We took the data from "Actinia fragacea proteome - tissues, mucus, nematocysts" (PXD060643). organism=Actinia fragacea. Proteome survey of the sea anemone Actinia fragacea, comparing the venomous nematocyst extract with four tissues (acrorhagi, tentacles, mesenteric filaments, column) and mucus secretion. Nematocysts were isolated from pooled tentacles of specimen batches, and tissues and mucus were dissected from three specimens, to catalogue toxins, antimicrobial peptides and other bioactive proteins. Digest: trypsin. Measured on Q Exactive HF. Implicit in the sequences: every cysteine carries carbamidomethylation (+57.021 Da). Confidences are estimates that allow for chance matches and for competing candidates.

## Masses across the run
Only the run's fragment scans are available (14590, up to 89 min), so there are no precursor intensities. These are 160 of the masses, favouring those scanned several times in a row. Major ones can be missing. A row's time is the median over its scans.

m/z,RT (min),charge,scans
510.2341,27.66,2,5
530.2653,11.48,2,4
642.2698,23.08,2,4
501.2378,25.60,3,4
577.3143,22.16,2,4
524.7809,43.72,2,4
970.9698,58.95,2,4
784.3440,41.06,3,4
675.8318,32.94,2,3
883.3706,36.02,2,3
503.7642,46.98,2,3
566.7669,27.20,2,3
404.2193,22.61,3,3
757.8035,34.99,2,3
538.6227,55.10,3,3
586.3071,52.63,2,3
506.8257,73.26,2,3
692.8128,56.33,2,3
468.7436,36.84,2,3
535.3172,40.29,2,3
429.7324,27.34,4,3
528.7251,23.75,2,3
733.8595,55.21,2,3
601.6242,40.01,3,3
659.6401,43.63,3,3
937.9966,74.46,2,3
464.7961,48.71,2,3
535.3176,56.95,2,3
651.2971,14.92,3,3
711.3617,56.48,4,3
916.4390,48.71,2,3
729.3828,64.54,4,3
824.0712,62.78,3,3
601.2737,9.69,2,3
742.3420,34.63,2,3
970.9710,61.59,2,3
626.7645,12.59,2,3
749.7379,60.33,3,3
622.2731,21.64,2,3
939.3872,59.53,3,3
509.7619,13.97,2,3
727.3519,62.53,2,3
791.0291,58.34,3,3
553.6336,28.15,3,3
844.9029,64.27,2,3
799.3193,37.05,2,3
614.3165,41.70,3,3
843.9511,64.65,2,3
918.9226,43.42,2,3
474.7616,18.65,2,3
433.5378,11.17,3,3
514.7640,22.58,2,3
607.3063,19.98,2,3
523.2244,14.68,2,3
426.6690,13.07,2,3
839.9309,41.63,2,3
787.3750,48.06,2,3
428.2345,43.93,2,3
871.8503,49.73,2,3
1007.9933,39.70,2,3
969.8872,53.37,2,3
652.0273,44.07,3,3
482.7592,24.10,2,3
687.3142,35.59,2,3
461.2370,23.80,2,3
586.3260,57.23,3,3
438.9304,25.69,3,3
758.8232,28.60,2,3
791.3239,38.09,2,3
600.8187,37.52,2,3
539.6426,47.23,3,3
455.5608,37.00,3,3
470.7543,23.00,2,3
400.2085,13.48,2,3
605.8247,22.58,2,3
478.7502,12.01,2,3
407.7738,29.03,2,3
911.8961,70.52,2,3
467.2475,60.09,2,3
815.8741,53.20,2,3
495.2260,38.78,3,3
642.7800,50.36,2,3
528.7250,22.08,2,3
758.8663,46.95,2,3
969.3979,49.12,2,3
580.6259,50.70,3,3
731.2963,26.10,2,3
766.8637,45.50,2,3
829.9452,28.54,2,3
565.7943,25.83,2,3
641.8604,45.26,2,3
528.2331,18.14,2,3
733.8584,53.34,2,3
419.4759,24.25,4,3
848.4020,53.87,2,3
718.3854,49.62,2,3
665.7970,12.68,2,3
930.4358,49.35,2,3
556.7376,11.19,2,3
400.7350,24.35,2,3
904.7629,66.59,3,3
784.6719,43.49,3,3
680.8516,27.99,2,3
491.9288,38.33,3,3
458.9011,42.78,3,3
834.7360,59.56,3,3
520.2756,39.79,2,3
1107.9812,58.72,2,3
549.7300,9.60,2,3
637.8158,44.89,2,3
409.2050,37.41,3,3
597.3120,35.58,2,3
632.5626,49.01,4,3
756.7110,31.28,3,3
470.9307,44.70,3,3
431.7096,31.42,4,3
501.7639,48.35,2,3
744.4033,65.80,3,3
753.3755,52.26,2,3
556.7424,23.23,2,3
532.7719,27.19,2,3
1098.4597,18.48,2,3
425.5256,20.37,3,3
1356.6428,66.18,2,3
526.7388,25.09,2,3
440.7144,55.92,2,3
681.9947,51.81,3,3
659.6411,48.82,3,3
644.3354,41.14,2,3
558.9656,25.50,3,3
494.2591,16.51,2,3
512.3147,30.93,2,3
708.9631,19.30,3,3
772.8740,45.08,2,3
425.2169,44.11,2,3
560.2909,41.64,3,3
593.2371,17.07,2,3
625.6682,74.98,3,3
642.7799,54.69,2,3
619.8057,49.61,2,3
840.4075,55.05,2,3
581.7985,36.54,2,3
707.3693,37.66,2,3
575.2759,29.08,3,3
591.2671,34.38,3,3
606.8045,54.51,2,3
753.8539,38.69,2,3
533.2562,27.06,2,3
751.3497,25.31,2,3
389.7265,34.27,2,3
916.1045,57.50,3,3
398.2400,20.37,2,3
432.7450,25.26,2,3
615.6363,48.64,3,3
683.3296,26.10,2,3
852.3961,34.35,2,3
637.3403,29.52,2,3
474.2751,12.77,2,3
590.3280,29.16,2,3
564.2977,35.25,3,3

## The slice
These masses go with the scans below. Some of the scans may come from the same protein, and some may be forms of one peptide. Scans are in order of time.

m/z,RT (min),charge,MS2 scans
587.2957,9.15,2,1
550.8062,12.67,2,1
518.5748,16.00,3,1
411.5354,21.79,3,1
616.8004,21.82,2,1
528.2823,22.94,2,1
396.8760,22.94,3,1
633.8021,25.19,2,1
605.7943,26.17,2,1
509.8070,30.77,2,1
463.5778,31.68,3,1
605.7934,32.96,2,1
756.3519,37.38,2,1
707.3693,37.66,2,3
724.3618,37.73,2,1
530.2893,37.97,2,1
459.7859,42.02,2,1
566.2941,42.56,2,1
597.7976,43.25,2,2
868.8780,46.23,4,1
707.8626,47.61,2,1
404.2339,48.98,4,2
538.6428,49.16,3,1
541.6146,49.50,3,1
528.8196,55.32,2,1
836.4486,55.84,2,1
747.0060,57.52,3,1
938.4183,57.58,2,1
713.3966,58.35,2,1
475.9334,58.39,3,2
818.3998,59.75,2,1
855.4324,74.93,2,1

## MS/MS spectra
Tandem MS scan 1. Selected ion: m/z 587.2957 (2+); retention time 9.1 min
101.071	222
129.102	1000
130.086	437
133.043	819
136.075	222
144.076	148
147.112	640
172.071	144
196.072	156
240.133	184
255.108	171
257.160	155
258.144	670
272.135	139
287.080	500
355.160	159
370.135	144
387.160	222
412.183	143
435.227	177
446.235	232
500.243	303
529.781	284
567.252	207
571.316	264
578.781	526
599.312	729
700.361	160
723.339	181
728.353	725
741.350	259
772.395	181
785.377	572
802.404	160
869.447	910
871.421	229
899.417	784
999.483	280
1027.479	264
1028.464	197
Sequence: DRDIVEGNQK
Confidence: confident, 99%
Also possible: none
Peak annotations: 101.071: immonium Q | 129.102: y1-H2O | 130.086: y1-NH3 | 144.076: internal GN-CO | 147.112: y1 | 172.071: internal GN | 255.108: b2-NH3 | 257.160: y2-H2O | 258.144: y2-NH3 | 272.135: b2 | 370.135: b3-NH3 | 387.160: b3 | 446.235: y4 | 500.243: b4 | 529.781: y9 2+ | 571.316: a5 | 578.781: prec-NH3 2+ | 599.312: b5 | 700.361: a6 | 728.353: b6 | 785.377: b7 | 871.421: a8 | 899.417: b8 | 999.483: a9 | 1027.479: b9

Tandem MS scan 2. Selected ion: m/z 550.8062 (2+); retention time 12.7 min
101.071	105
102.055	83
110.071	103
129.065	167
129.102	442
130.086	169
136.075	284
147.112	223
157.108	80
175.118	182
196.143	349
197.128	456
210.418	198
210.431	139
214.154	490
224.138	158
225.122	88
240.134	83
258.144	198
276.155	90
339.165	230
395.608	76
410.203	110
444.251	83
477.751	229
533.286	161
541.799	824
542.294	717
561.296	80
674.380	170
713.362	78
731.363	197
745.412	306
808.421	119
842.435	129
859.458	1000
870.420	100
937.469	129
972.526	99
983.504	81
Sequence: QLNALREEK
Confidence: confident, 99%
Also possible: none
Peak annotations: 101.071: a1 | 102.055: immonium E | 129.102: y1-H2O | 130.086: y1-NH3 | 147.112: y1 | 214.154: a2 | 224.138: b2-H2O | 225.122: b2-NH3 | 258.144: y2-H2O | 276.155: y2 | 339.165: b3-NH3 | 410.203: b4-NH3 | 477.751: b8 2+ | 541.799: prec-H2O 2+ | 542.294: prec-NH3 2+ | 561.296: y4 | 674.380: y5 | 745.412: y6 | 808.421: b7-NH3 | 842.435: y7-NH3 | 859.458: y7 | 937.469: b8-NH3

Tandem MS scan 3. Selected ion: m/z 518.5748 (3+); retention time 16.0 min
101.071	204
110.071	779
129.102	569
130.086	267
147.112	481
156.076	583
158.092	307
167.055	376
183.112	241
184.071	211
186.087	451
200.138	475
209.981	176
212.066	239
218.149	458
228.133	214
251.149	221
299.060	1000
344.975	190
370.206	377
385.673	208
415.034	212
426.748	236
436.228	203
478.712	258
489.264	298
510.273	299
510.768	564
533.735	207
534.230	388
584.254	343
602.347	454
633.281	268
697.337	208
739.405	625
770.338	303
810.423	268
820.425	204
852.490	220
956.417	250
Sequence: NNQLQWHENNEK
Confidence: probable, 90%
Also possible: none
Peak annotations: 101.071: immonium Q | 110.071: immonium H | 129.102: y1-H2O | 130.086: y1-NH3 | 147.112: y1 | 212.066: b2-NH3 | 370.206: internal QLQ | 385.673: y6 2+ | 478.712: y7 2+ | 533.735: y8-H2O 2+ | 534.230: y8-NH3 2+ | 633.281: y5 | 770.338: y6 | 956.417: y7
Probably co-isolated: NALHLAAEAK (2+, m/z 519.29): 186.087: b2 | 218.149: y2 | 436.228: b4 | 489.264: y5 | 602.347: y6 | 739.405: y7 | 820.425: b8 | 852.490: y8

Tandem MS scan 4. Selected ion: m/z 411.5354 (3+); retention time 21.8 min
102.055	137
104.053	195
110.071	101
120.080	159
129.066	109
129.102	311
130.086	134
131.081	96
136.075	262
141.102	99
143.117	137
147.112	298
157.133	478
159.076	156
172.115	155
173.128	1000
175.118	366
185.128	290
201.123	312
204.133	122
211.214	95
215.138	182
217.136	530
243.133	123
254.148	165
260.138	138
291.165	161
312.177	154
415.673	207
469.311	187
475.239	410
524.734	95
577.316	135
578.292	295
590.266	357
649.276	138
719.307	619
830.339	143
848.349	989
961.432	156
Sequence: IASLEEDYHR
Confidence: confident, 99%
Also possible: none
Peak annotations: 102.055: immonium E | 110.071: immonium H | 131.081: internal AS-CO | 136.075: immonium Y | 157.133: a2 | 159.076: internal AS | 173.128: internal SL-CO | 175.118: y1 | 185.128: b2 | 201.123: internal SL | 215.138: internal LE-CO | 243.133: internal LE | 254.148: b3-H2O | 312.177: y2 | 415.673: y6-H2O 2+ | 475.239: y3 | 524.734: y8 2+ | 590.266: y4 | 719.307: y5 | 830.339: y6-H2O | 848.349: y6 | 961.432: y7

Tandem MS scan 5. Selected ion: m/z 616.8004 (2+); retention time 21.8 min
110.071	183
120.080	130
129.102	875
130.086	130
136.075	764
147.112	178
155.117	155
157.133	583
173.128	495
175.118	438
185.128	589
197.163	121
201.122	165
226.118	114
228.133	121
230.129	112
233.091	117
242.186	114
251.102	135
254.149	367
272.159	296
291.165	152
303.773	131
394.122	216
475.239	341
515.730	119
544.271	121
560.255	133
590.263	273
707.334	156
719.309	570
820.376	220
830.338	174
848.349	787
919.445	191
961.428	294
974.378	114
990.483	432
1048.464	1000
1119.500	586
The same neutral mass as scan 4, in a different charge state and at about the same time. The peaks in common include scan 4's b2, y1, y3, y4, y5, y6 and y7.
Sequence: IASLEEDYHR
Confidence: confident, 99%
Also possible: none
Peak annotations: 110.071: immonium H | 136.075: immonium Y | 157.133: a2 | 173.128: internal SL-CO | 175.118: y1 | 185.128: b2 | 201.122: internal SL | 254.149: b3-H2O | 272.159: b3 | 475.239: y3 | 515.730: y8-H2O 2+ | 560.255: y9 2+ | 590.263: y4 | 719.309: y5 | 830.338: y6-H2O | 848.349: y6 | 961.428: y7 | 1048.464: y8 | 1119.500: y9

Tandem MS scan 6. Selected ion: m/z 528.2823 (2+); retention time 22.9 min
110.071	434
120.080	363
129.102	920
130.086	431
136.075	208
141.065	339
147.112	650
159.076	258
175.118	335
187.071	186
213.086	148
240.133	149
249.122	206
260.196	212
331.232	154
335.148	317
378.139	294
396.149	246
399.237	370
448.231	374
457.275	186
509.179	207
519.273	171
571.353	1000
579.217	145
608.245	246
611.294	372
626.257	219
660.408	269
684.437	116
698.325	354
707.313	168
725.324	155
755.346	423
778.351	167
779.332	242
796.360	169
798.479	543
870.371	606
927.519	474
Sequence: EEHMVVALK
Confidence: confident, 98%
Also possible: none
Peak annotations: 110.071: immonium H | 129.102: y1-H2O | 130.086: y1-NH3 | 147.112: y1 | 260.196: y2 | 331.232: y3 | 378.139: b3-H2O | 396.149: b3 | 399.237: y7 2+ | 509.179: b4-H2O | 519.273: prec-H2O 2+ | 608.245: b5-H2O | 626.257: b5 | 660.408: y6 | 707.313: b6-H2O | 725.324: b6 | 778.351: b7-H2O | 796.360: b7
Probably co-isolated: KENIPSVLR (2+, m/z 528.31): 175.118: y1 | 571.353: y5 | 684.437: y6 | 798.479: y7 | 927.519: y8

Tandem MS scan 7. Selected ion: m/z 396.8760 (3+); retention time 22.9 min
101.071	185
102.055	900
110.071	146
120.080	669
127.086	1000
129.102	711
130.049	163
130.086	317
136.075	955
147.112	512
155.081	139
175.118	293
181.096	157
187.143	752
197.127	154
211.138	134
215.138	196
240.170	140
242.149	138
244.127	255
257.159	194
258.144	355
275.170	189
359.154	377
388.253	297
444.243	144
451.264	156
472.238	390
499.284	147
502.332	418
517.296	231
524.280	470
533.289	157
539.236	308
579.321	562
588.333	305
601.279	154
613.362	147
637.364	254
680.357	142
Sequence: KDDLEAELQK
Confidence: confident, 99%
Also possible: none
Peak annotations: 101.071: immonium Q | 102.055: immonium E | 129.102: y1-H2O | 130.086: y1-NH3 | 147.112: y1 | 244.127: b2 | 257.159: y2-H2O | 258.144: y2-NH3 | 275.170: y2 | 359.154: b3 | 388.253: y3 | 444.243: a4 | 472.238: b4 | 499.284: y4-H2O | 517.296: y4 | 588.333: y5 | 601.279: b5

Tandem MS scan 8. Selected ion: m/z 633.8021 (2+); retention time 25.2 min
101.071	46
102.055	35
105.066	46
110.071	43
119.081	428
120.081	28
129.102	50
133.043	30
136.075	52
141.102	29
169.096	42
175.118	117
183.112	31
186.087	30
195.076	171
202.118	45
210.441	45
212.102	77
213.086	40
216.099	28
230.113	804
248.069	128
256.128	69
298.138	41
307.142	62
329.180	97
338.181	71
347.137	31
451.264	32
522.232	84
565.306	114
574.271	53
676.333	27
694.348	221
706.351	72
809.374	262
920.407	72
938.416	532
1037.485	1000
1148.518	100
Sequence: TQVEDENLYR
Confidence: confident, 99%
Also possible: none
Peak annotations: 101.071: immonium Q | 102.055: immonium E | 136.075: immonium Y | 175.118: y1 | 202.118: a2 | 212.102: b2-H2O | 213.086: b2-NH3 | 230.113: b2 | 329.180: b3 | 338.181: y2 | 451.264: y3 | 565.306: y4 | 574.271: y9-H2O 2+ | 676.333: y5-H2O | 694.348: y5 | 809.374: y6 | 920.407: y7-H2O | 938.416: y7 | 1037.485: y8 | 1148.518: y9-NH3

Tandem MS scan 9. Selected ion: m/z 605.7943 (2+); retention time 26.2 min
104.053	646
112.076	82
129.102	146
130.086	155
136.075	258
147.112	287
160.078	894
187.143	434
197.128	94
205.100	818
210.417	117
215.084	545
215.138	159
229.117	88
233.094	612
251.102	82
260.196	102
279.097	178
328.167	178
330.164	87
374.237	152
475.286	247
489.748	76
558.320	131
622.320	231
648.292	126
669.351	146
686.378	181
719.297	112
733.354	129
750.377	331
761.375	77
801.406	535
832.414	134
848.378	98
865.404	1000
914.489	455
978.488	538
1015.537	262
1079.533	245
Sequence: MTLDQM(+15.99)TNIK
Confidence: confident, 99%
Also possible: none
Peak annotations: 104.053: immonium M | 129.102: y1-H2O | 130.086: y1-NH3 | 147.112: y1 | 187.143: internal TL-CO | 197.128: internal TL-H2O | 205.100: a2 | 215.084: b2-H2O | 215.138: internal TL | 229.117: internal LD | 233.094: b2 | 260.196: y2 | 328.167: b3-H2O | 330.164: internal TLD | 374.237: y3 | 475.286: y4 | 489.748: y8 2+ | 558.320: y5-CH4SO | 622.320: y5 | 686.378: y6-CH4SO | 733.354: y6-NH3 | 750.377: y6 | 801.406: y7-CH4SO | 848.378: y7-NH3 | 865.404: y7 | 914.489: y8-CH4SO | 978.488: y8 | 1015.537: y9-CH4SO | 1079.533: y9

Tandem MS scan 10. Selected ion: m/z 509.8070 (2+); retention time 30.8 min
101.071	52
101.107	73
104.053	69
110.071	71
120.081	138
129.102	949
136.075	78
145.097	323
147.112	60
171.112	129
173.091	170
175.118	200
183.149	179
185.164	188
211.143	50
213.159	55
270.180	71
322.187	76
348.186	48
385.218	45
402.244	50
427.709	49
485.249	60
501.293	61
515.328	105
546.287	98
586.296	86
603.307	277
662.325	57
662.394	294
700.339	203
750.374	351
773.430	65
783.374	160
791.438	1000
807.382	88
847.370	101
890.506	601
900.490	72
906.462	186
Sequence: none found

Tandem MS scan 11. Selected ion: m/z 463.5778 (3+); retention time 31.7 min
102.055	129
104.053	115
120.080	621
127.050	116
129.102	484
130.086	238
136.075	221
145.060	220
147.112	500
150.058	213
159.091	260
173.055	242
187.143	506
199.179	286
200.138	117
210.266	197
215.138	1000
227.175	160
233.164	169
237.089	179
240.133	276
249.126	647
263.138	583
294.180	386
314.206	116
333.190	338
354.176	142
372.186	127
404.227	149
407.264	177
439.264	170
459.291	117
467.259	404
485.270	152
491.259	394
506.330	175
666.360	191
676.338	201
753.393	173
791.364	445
Sequence: EKNILDGQSAWK
Confidence: confident, 99%
Also possible: none
Peak annotations: 102.055: a1 | 129.102: y1-H2O | 130.086: y1-NH3 | 147.112: y1 | 159.091: immonium W | 240.133: b2-H2O | 333.190: y2 | 354.176: b3-H2O | 372.186: b3 | 404.227: y3 | 467.259: b4-H2O | 485.270: b4 | 491.259: y4 | 676.338: y6 | 791.364: y7

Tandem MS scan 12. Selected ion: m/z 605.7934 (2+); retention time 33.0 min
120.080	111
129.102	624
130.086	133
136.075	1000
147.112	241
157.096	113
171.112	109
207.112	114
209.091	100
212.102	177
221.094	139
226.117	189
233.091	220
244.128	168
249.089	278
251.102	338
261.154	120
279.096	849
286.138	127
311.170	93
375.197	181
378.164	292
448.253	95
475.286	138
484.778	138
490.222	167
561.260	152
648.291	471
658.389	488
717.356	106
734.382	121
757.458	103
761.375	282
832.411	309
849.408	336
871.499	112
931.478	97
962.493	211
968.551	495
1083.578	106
Sequence: M(+15.99)TLDQMTNIK
Confidence: probable, 95%
Also possible: none
Peak annotations: 129.102: y1-H2O | 130.086: y1-NH3 | 147.112: y1 | 221.094: a2 | 249.089: b2 | 475.286: y4 | 717.356: y6-NH3 | 734.382: y6 | 849.408: y7 | 962.493: y8
Probably co-isolated: KDPNVPLFGPK (2+, m/z 606.34): 244.128: b2 | 448.253: y4 | 658.389: y6 | 757.458: y7 | 871.499: y8 | 968.551: y9 | 1083.578: y10

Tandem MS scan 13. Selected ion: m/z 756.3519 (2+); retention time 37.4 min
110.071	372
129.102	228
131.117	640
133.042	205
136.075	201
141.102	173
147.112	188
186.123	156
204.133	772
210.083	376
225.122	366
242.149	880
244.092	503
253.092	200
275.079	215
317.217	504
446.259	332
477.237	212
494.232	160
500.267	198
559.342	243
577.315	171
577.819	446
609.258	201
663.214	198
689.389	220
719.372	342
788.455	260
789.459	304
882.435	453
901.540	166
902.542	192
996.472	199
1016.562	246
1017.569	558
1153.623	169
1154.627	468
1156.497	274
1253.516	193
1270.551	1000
Sequence: IQNCNYCLELGK
Confidence: confident, 99%
Also possible: none
Peak annotations: 129.102: y1-H2O | 133.042: immonium C(cam) | 136.075: immonium Y | 147.112: y1 | 186.123: y2-H2O | 204.133: y2 | 225.122: b2-NH3 | 242.149: b2 | 275.079: internal NC | 317.217: y3 | 446.259: y4 | 559.342: y5 | 719.372: y6 | 882.435: y7 | 996.472: y8 | 1156.497: y9 | 1253.516: y10-NH3 | 1270.551: y10
Probably co-isolated: NEIHDIVLVGGSTR (2+, m/z 755.40): 244.092: b2 | 477.237: y5 | 494.232: b4 | 609.258: b5 | 689.389: y7 | 788.455: y8 | 901.540: y9 | 1016.562: y10 | 1153.623: y11

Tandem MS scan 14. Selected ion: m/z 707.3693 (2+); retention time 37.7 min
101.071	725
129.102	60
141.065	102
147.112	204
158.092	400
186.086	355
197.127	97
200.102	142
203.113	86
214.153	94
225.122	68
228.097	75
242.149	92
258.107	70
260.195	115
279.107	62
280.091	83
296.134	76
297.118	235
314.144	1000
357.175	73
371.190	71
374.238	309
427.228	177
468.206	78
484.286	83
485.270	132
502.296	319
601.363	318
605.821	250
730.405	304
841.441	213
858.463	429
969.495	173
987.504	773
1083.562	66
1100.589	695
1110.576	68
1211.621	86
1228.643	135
Sequence: NAQLEQEVQNLK
Confidence: confident, 99%
Also possible: none
Peak annotations: 101.071: immonium Q | 129.102: y1-H2O | 147.112: y1 | 158.092: a2 | 186.086: b2 | 200.102: internal AQ | 214.153: internal QL-CO | 242.149: internal QL | 258.107: internal EQ | 260.195: y2 | 296.134: b3-H2O | 297.118: b3-NH3 | 314.144: b3 | 357.175: internal QEV | 371.190: internal QLE | 374.238: y3 | 427.228: b4 | 484.286: y4-H2O | 485.270: y4-NH3 | 502.296: y4 | 601.363: y5 | 605.821: y10-H2O 2+ | 730.405: y6 | 841.441: y7-NH3 | 858.463: y7 | 969.495: y8-H2O | 987.504: y8 | 1083.562: y9-NH3 | 1100.589: y9 | 1211.621: y10-NH3 | 1228.643: y10

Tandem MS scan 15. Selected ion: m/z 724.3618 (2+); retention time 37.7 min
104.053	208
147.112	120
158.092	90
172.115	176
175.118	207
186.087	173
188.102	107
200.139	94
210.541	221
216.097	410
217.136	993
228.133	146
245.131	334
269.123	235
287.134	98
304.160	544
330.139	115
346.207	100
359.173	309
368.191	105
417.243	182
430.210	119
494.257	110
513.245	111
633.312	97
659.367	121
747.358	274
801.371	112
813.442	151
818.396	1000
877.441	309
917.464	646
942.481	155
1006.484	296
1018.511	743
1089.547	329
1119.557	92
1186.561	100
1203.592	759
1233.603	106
Sequence: MINATVANTIDER
Confidence: confident, 99%
Also possible: none
Peak annotations: 104.053: immonium M | 158.092: y1-NH3 | 175.118: y1 | 186.087: internal NA | 188.102: internal NT-CO | 200.139: internal IN-CO | 216.097: internal NT | 217.136: a2 | 228.133: internal IN | 245.131: b2 | 287.134: y2-NH3 | 304.160: y2 | 359.173: b3 | 430.210: b4 | 513.245: b5-H2O | 633.312: y5 | 747.358: y6 | 801.371: y7-NH3 | 818.396: y7 | 917.464: y8 | 1018.511: y9 | 1089.547: y10 | 1186.561: y11-NH3 | 1203.592: y11

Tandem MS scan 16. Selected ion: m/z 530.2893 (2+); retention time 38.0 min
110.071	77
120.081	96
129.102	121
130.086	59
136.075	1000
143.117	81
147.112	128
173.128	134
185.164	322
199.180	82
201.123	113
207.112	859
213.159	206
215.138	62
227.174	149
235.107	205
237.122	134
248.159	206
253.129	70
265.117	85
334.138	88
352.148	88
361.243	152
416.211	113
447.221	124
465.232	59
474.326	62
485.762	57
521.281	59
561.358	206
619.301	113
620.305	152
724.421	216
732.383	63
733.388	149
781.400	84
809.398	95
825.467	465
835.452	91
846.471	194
Sequence: AYTYSILTK
Confidence: confident, 99%
Also possible: none
Peak annotations: 129.102: y1-H2O | 130.086: y1-NH3 | 136.075: immonium Y | 147.112: y1 | 173.128: internal SI-CO | 199.180: internal IL-CO | 201.123: internal SI | 207.112: a2 | 215.138: internal LT | 227.174: internal IL | 235.107: b2 | 237.122: internal YT-CO | 248.159: y2 | 265.117: internal YT | 334.138: internal TYS-H2O | 352.148: internal TYS | 361.243: y3 | 465.232: internal TYSI | 474.326: y4 | 485.762: y8-H2O 2+ | 521.281: prec-H2O 2+ | 561.358: y5 | 724.421: y6 | 825.467: y7

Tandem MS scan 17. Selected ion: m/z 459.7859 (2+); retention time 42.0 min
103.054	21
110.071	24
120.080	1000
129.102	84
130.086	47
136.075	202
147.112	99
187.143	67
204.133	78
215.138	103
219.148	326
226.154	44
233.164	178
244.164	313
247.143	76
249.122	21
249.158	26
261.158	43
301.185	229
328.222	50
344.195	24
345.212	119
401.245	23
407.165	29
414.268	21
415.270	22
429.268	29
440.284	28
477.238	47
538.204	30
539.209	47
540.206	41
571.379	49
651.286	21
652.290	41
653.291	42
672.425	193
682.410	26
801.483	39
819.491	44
Sequence: VFTIITPK
Confidence: confident, 99%
Also possible: none
Peak annotations: 120.080: immonium F | 129.102: y1-H2O | 130.086: y1-NH3 | 147.112: y1 | 187.143: internal TI-CO | 215.138: internal TI | 219.148: a2 | 226.154: y2-H2O | 244.164: y2 | 247.143: b2 | 249.122: internal FT | 328.222: internal TII | 345.212: y3 | 401.245: y7-H2O 2+ | 429.268: internal TIIT | 440.284: y4-H2O | 571.379: y5 | 672.425: y6 | 801.483: y7-H2O | 819.491: y7

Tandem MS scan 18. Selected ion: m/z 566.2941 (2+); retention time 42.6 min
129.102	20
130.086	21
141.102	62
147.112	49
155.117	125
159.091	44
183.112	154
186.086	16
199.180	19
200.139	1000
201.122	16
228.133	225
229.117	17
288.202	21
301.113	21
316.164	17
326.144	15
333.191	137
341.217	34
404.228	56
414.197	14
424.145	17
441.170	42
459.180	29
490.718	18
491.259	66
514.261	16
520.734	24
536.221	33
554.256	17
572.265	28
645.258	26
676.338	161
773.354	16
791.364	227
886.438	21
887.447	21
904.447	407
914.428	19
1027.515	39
Relative to scan 11, the neutral mass is about 257.14 Da lighter. The peaks in common include that scan's y1, y2, y3, y4, y6 and y7. Moved by the same mass: that scan's b4 to 228.133 (b2 here).
Sequence: NILDGQSAWK
Confidence: confident, 99%
Also possible: none
Peak annotations: 129.102: y1-H2O | 130.086: y1-NH3 | 147.112: y1 | 159.091: immonium W | 186.086: internal GQ | 200.139: a2 | 201.122: internal LD-CO | 228.133: b2 | 229.117: internal LD | 301.113: internal DGQ | 316.164: y2-NH3 | 333.191: y2 | 341.217: b3 | 404.228: y3 | 414.197: internal LDGQ | 491.259: y4 | 676.338: y6 | 773.354: y7-H2O | 791.364: y7 | 886.438: y8-H2O | 887.447: y8-H2O iso1 | 904.447: y8

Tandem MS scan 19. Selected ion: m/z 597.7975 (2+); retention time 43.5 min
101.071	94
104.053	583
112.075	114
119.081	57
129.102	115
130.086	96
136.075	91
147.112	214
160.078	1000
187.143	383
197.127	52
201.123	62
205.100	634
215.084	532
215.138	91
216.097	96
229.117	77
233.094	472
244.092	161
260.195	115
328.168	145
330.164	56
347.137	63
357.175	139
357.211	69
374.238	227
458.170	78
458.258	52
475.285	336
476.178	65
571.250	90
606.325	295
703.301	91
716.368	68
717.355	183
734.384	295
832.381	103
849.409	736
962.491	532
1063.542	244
Relative to scan 12, the neutral mass is about 15.99 Da lighter. Recurring here: scan 12's y1, y4, y6, y7 and y8. Moved by the same mass: that scan's b2 to 233.094.
Sequence: MTLDQMTNIK
Confidence: confident, 99%
Also possible: none
Peak annotations: 101.071: immonium Q | 104.053: immonium M | 129.102: y1-H2O | 130.086: y1-NH3 | 147.112: y1 | 187.143: internal TL-CO | 197.127: internal TL-H2O | 201.123: internal LD-CO | 205.100: a2 | 215.084: b2-H2O | 215.138: internal TL | 216.097: internal TN | 229.117: internal LD | 233.094: b2 | 244.092: internal DQ | 260.195: y2 | 328.168: b3-H2O | 330.164: internal TLD | 347.137: internal MTN | 357.175: internal LDQ | 357.211: y3-NH3 | 374.238: y3 | 458.258: y4-NH3 | 475.285: y4 | 476.178: internal DQMT | 571.250: b5-H2O | 606.325: y5 | 716.368: y6-H2O | 717.355: y6-NH3 | 734.384: y6 | 832.381: y7-NH3 | 849.409: y7 | 962.491: y8 | 1063.542: y9

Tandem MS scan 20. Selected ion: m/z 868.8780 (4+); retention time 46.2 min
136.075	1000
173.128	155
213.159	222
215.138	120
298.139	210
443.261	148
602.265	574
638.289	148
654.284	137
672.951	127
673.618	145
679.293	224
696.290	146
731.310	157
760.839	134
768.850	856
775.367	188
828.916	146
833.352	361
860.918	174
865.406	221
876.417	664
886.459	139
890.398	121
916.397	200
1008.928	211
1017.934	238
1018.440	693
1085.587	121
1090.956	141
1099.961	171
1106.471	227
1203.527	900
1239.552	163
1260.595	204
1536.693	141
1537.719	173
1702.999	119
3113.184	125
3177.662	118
Sequence: EILHHDSSASHCSFGPSQGYAPSEDNFGFYK via the M+1 peak
Confidence: possible, 50%
Also possible: EILHHDSSASHCSFGPSQ(+0.98)GYAPSEDNFGFYK - unlikely, 10%
Peak annotations, assuming the first: 136.075: immonium Y | 215.138: a2 | 602.265: y10 2+ | 731.310: b13 2+ | 775.367: y6 | 833.352: b15 2+ | 890.398: y7 | 916.397: b17-H2O 2+ | 1008.928: b19-H2O 2+ | 1017.934: b19 2+ | 1018.440: b19 2+ iso1 | 1090.956: b20-NH3 2+ | 1106.471: y9 | 1203.527: y10

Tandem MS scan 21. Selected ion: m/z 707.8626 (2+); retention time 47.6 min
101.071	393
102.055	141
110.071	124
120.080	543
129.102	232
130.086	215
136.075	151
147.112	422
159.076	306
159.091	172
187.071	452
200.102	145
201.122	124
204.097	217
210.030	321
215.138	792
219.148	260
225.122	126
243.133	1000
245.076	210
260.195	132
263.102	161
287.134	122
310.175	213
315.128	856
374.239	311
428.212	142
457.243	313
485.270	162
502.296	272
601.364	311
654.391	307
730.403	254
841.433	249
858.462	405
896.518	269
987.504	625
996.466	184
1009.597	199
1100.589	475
Against scan 14, the neutral mass is about 0.99 Da heavier. Shared peaks include that scan's y2, y3, y4, y5, y6, y7, y8 and y9. Moved by the same mass: scan 14's b2 to 187.071, b3 to 315.128, b4 to 428.212.
Sequence: N(+0.98)AQLEQEVQNLK
Confidence: confident, 98%
Also possible: none
Peak annotations: 101.071: immonium Q | 102.055: immonium E | 129.102: y1-H2O | 130.086: y1-NH3 | 147.112: y1 | 159.076: a2 | 187.071: b2 | 200.102: internal AQ | 215.138: internal LE-CO | 225.122: internal LE-H2O | 243.133: internal LE | 260.195: y2 | 287.134: a3 | 315.128: b3 | 374.239: y3 | 428.212: b4 | 485.270: y4-NH3 | 502.296: y4 | 601.364: y5 | 730.403: y6 | 841.433: y7-NH3 | 858.462: y7 | 987.504: y8 | 1100.589: y9

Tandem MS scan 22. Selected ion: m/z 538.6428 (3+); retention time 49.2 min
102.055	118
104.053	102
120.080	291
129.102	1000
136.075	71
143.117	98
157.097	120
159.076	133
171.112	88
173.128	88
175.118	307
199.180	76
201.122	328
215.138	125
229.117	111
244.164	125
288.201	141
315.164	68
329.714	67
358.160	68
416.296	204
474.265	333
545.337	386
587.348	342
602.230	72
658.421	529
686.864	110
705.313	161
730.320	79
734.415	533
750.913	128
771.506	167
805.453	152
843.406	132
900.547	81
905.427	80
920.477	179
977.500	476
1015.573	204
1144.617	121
Sequence: not identified

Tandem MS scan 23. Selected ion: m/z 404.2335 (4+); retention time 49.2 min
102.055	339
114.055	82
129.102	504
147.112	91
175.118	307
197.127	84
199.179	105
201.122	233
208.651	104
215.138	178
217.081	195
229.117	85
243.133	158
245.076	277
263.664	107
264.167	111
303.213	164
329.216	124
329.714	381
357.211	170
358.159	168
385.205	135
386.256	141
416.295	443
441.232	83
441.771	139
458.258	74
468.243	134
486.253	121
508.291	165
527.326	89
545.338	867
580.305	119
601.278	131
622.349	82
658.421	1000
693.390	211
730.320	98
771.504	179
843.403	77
Sequence: unidentified

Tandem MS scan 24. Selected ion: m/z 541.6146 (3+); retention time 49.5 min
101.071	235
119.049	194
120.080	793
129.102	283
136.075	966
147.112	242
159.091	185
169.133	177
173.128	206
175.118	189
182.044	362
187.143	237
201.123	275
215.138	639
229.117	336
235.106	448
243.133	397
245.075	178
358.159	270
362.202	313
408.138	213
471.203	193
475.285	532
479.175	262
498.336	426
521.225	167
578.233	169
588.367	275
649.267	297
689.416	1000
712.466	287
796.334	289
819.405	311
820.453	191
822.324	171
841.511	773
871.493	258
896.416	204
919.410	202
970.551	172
Sequence: IDEYADQVTLLNTK
Confidence: confident, 99%
Also possible: none
Peak annotations: 101.071: immonium Q | 129.102: y1-H2O | 136.075: immonium Y | 147.112: y1 | 201.123: a2 | 229.117: b2 | 358.159: b3 | 362.202: y3 | 408.138: internal DEY | 475.285: y4 | 479.175: internal DEYA | 521.225: b4 | 588.367: y5 | 689.416: y6

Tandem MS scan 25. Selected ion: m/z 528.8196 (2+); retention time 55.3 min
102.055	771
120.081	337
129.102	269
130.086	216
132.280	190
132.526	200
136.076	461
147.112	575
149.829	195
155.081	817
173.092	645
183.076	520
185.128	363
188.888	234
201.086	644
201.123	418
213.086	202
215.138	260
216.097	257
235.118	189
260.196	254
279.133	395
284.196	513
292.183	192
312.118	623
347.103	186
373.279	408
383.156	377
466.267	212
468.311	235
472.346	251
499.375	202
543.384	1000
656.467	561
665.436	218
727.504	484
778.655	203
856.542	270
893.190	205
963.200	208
Sequence: EAEALAVLLK
Confidence: confident, 99%
Also possible: none
Peak annotations: 102.055: a1 | 129.102: y1-H2O | 130.086: y1-NH3 | 147.112: y1 | 173.092: a2 | 183.076: b2-H2O | 185.128: internal AL | 201.086: b2 | 260.196: y2 | 284.196: internal LAV | 312.118: b3-H2O | 373.279: y3 | 383.156: b4-H2O | 472.346: y4 | 543.384: y5 | 656.467: y6 | 727.504: y7 | 856.542: y8

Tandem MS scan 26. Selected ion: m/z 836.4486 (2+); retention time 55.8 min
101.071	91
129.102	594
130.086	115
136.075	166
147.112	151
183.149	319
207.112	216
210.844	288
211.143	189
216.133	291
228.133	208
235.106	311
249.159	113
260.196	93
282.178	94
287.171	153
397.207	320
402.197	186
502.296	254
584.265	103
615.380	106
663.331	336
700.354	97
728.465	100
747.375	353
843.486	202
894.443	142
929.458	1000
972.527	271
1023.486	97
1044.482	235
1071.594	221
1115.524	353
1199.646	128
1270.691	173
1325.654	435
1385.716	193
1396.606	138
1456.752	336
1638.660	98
Sequence: SKADAQVEDLLNQLK
Confidence: confident, 99%
Also possible: none
Peak annotations: 101.071: immonium Q | 129.102: y1-H2O | 130.086: y1-NH3 | 147.112: y1 | 216.133: b2 | 260.196: y2 | 287.171: b3 | 402.197: b4 | 502.296: y4 | 584.265: b6-NH3 | 615.380: y5 | 700.354: b7 | 728.465: y6 | 843.486: y7 | 972.527: y8 | 1071.594: y9 | 1199.646: y10 | 1270.691: y11 | 1385.716: y12 | 1456.752: y13

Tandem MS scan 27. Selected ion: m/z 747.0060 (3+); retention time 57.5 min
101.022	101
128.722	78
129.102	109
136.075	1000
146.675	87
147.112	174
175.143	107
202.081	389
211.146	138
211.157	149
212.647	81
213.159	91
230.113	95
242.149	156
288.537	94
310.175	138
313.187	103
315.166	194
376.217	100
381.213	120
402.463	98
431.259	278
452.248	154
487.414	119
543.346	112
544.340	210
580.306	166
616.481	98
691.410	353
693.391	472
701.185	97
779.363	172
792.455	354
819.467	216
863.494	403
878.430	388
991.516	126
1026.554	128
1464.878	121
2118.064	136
Sequence: SNIEDYDDSSSYAVLQAAYK
Confidence: confident, 99%
Also possible: none
Peak annotations: 129.102: y1-H2O | 136.075: immonium Y | 147.112: y1 | 202.081: b2 | 213.159: internal VL | 242.149: internal LQ | 310.175: y2 | 313.187: internal LQA | 315.166: b3 | 381.213: y3 | 452.248: y4 | 580.306: y5 | 693.391: y6 | 792.455: y7 | 863.494: y8 | 1026.554: y9

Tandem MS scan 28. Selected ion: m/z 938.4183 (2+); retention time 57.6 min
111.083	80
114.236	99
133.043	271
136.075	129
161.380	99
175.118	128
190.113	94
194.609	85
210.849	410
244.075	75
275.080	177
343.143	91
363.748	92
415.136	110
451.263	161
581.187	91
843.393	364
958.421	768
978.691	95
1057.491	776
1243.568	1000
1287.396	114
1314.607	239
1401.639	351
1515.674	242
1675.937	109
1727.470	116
Sequence: VTCNSAWVDYNDYLR
Confidence: confident, 99%
Also possible: none
Peak annotations: 133.043: immonium C(cam) | 136.075: immonium Y | 175.118: y1 | 275.080: internal CN | 343.143: b3-H2O | 451.263: y3 | 843.393: y6 | 958.421: y7 | 1057.491: y8 | 1243.568: y9 | 1314.607: y10 | 1401.639: y11 | 1515.674: y12

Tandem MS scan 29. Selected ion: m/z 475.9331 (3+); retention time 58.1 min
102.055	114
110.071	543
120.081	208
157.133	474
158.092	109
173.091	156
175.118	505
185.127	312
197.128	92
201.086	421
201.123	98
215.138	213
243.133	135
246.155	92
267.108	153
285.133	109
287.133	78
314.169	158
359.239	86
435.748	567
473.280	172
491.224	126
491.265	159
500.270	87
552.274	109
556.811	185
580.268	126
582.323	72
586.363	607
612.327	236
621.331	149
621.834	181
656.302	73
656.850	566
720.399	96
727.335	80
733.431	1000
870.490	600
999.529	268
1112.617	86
Sequence: IAELEHFLNLAR
Confidence: confident, 99%
Also possible: none
Peak annotations: 102.055: immonium E | 110.071: immonium H | 120.081: immonium F | 157.133: a2 | 158.092: y1-NH3 | 173.091: internal AE-CO | 175.118: y1 | 185.127: b2 | 201.086: internal AE | 215.138: internal EL-CO | 243.133: internal EL | 246.155: y2 | 267.108: internal EH | 285.133: internal HF | 314.169: b3 | 359.239: y3 | 435.748: y7 2+ | 473.280: y4 | 491.265: y8-H2O 2+ | 500.270: y8 2+ | 556.811: y9 2+ | 586.363: y5 | 612.327: y10-H2O 2+ | 621.331: y10 2+ | 621.834: y10 2+ iso1 | 656.850: y11 2+ | 733.431: y6 | 870.490: y7 | 999.529: y8 | 1112.617: y9

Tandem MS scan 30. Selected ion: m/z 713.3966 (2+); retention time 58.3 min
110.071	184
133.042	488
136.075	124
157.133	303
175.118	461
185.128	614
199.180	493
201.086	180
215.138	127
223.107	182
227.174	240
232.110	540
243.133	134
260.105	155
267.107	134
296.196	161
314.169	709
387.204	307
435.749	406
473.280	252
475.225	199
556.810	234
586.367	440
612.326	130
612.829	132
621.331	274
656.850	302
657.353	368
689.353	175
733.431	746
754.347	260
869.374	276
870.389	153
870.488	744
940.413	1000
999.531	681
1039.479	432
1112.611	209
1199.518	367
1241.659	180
Same neutral mass as scan 29, at another charge and at about the same time. Recurring here: scan 29's y6, y7, y7 2+, y8, y9, y9 2+, y10 2+ and y11 2+.
Sequence: IAELEHFLNLAR
Confidence: confident, 99%
Also possible: none
Peak annotations: 110.071: immonium H | 157.133: a2 | 175.118: y1 | 185.128: b2 | 201.086: internal AE | 215.138: internal EL-CO | 243.133: internal EL | 267.107: internal EH | 314.169: b3 | 435.749: y7 2+ | 473.280: y4 | 556.810: y9 2+ | 586.367: y5 | 612.326: y10-H2O 2+ | 612.829: y10-H2O 2+ iso1 | 621.331: y10 2+ | 656.850: y11 2+ | 657.353: y11 2+ iso1 | 733.431: y6 | 870.488: y7 | 999.531: y8 | 1112.611: y9 | 1241.659: y10

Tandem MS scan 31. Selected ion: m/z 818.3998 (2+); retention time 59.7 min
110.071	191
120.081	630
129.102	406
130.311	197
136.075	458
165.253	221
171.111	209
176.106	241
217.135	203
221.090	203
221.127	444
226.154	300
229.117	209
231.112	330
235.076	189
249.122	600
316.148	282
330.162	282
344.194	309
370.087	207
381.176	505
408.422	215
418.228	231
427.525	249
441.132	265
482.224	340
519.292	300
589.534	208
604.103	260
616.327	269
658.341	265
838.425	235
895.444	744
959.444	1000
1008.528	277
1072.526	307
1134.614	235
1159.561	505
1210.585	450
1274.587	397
Sequence: FTLDSLGSGLYTSM(+15.99)K
Confidence: confident, 99%
Also possible: none
Peak annotations: 120.081: immonium F | 129.102: y1-H2O | 136.075: immonium Y | 171.111: internal LG | 221.127: a2 | 229.117: internal LD | 231.112: b2-H2O | 249.122: b2 | 316.148: internal LDS | 330.162: internal TLD | 344.194: b3-H2O | 381.176: y3 | 418.228: y4-CH4SO | 482.224: y4 | 838.425: y8-CH4SO | 895.444: y9-CH4SO | 959.444: y9 | 1008.528: y10-CH4SO | 1072.526: y10 | 1159.561: y11 | 1210.585: y12-CH4SO | 1274.587: y12

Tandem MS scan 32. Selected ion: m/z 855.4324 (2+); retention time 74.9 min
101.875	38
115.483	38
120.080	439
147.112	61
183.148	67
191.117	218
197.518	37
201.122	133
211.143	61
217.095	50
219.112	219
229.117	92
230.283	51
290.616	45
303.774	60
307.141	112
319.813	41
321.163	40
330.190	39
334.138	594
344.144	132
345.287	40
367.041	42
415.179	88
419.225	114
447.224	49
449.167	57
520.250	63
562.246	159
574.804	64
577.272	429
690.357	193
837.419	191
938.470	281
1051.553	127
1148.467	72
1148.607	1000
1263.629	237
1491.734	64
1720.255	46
Sequence: FADLDPLTFIGGGVCK
Confidence: confident, 99%
Also possible: none
Peak annotations: 120.080: immonium F | 147.112: y1 | 183.148: internal PL-CO | 191.117: a2 | 201.122: internal DL-CO | 211.143: internal PL | 219.112: b2 | 229.117: internal DL | 307.141: y2 | 334.138: b3 | 344.144: internal DLD | 415.179: internal ADLD | 419.225: a4 | 447.224: b4 | 520.250: y5 | 562.246: b5 | 574.804: y11 2+ | 577.272: y6 | 690.357: y7 | 837.419: y8 | 938.470: y9 | 1051.553: y10 | 1148.607: y11 | 1263.629: y12 | 1491.734: y14

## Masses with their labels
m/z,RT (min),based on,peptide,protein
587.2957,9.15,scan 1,DRDIVEGNQK,Fimbrin (A0A6P8J2J9)
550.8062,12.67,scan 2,QLNALREEK,Major antigen-like (A0A6P8ILG1)
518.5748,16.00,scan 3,NNQLQWHENNEK,Major antigen-like (A0A6P8ILG1)
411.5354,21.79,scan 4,IASLEEDYHR,Major antigen-like (A0A6P8ILG1)
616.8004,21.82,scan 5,IASLEEDYHR,Major antigen-like (A0A6P8ILG1)
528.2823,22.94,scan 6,EEHMVVALK,Polyhomeotic-like protein 2 (A0A6P8IEM9)
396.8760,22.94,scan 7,KDDLEAELQK,Major antigen-like (A0A6P8ILG1)
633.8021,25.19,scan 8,TQVEDENLYR,Fimbrin (A0A6P8J2J9)
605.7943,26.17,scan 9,MTLDQM(+15.99)TNIK,Uncharacterized protein LOC116295620 isoform X4 (A0A6P8I3F9)
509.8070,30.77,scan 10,unlabelled,-
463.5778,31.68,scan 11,EKNILDGQSAWK,Major antigen-like (A0A6P8ILG1)
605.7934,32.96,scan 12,M(+15.99)TLDQMTNIK,Uncharacterized protein LOC116295620 isoform X4 (A0A6P8I3F9)
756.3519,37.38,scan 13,IQNCNYCLELGK,Fimbrin (A0A6P8J2J9)
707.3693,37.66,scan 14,NAQLEQEVQNLK,Major antigen-like (A0A6P8ILG1)
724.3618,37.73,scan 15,MINATVANTIDER,Fimbrin (A0A6P8J2J9)
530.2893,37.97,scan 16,AYTYSILTK,Fimbrin (A0A6P8J2J9)
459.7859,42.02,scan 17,VFTIITPK,Uncharacterized protein LOC116295620 isoform X4 (A0A6P8I3F9)
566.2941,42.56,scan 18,NILDGQSAWK,Major antigen-like (A0A6P8ILG1)
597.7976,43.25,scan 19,MTLDQMTNIK,Uncharacterized protein LOC116295620 isoform X4 (A0A6P8I3F9)
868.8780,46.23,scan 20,EILHHDSSASHCSFGPSQGYAPSEDNFGFYK via the M+1 peak (only a guess),"Uncharacterized protein LOC116295620 isoform X4 (A0A6P8I3F9), if the peptide is right"
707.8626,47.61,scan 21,N(+0.98)AQLEQEVQNLK,Major antigen-like (A0A6P8ILG1)
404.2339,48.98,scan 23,unlabelled,-
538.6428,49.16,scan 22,unlabelled,-
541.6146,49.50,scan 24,IDEYADQVTLLNTK,Major antigen-like (A0A6P8ILG1)
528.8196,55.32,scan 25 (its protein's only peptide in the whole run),EAEALAVLLK,Uncharacterized protein LOC116304048 isoform X1 (A0A6P8IRQ1) (rests on one peptide)
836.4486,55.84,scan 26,SKADAQVEDLLNQLK,Major antigen-like (A0A6P8ILG1)
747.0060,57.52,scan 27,SNIEDYDDSSSYAVLQAAYK,Major antigen-like (A0A6P8ILG1)
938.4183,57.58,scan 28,VTCNSAWVDYNDYLR,Uncharacterized protein LOC116295620 isoform X4 (A0A6P8I3F9)
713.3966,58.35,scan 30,IAELEHFLNLAR,Major antigen-like (A0A6P8ILG1)
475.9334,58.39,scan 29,IAELEHFLNLAR,Major antigen-like (A0A6P8ILG1)
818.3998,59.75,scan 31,FTLDSLGSGLYTSM(+15.99)K,Hemicentin-2-like (A0A6P8HTE5)
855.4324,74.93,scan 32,FADLDPLTFIGGGVCK,Uncharacterized protein LOC116295620 isoform X4 (A0A6P8I3F9)

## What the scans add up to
- Scans 1, 8, 13, 15 and 16: 5 peptides of Fimbrin (LOC116306387, A0A6P8J2J9, Actinia tenebrosa). These scans cover residues 200-212, 382-391, 417-426, 494-505 and 537-545 of its 676 residues.
- Scans 2, 3, 4, 5, 7, 11, 14, 18, 21, 24, 26, 27, 29 and 30: 11 peptides of Major antigen-like (LOC116302485, A0A6P8ILG1, Actinia tenebrosa). These scans cover residues 1481-1489, 1763-1772, 1805-1814, 1865-1876, 1896-1909, 1917-1928, 2093-2104, 2136-2147, 2530-2549 and 2693-2707 of its 2835 residues.
- Scans 9, 12, 17, 19, 28 and 32: 4 peptides of Uncharacterized protein LOC116295620 isoform X4 (LOC116295620, A0A6P8I3F9, Actinia tenebrosa). These scans cover residues 73-80, 138-147, 155-169 and 172-187 of its 267 residues. Scan 20 may belong here too.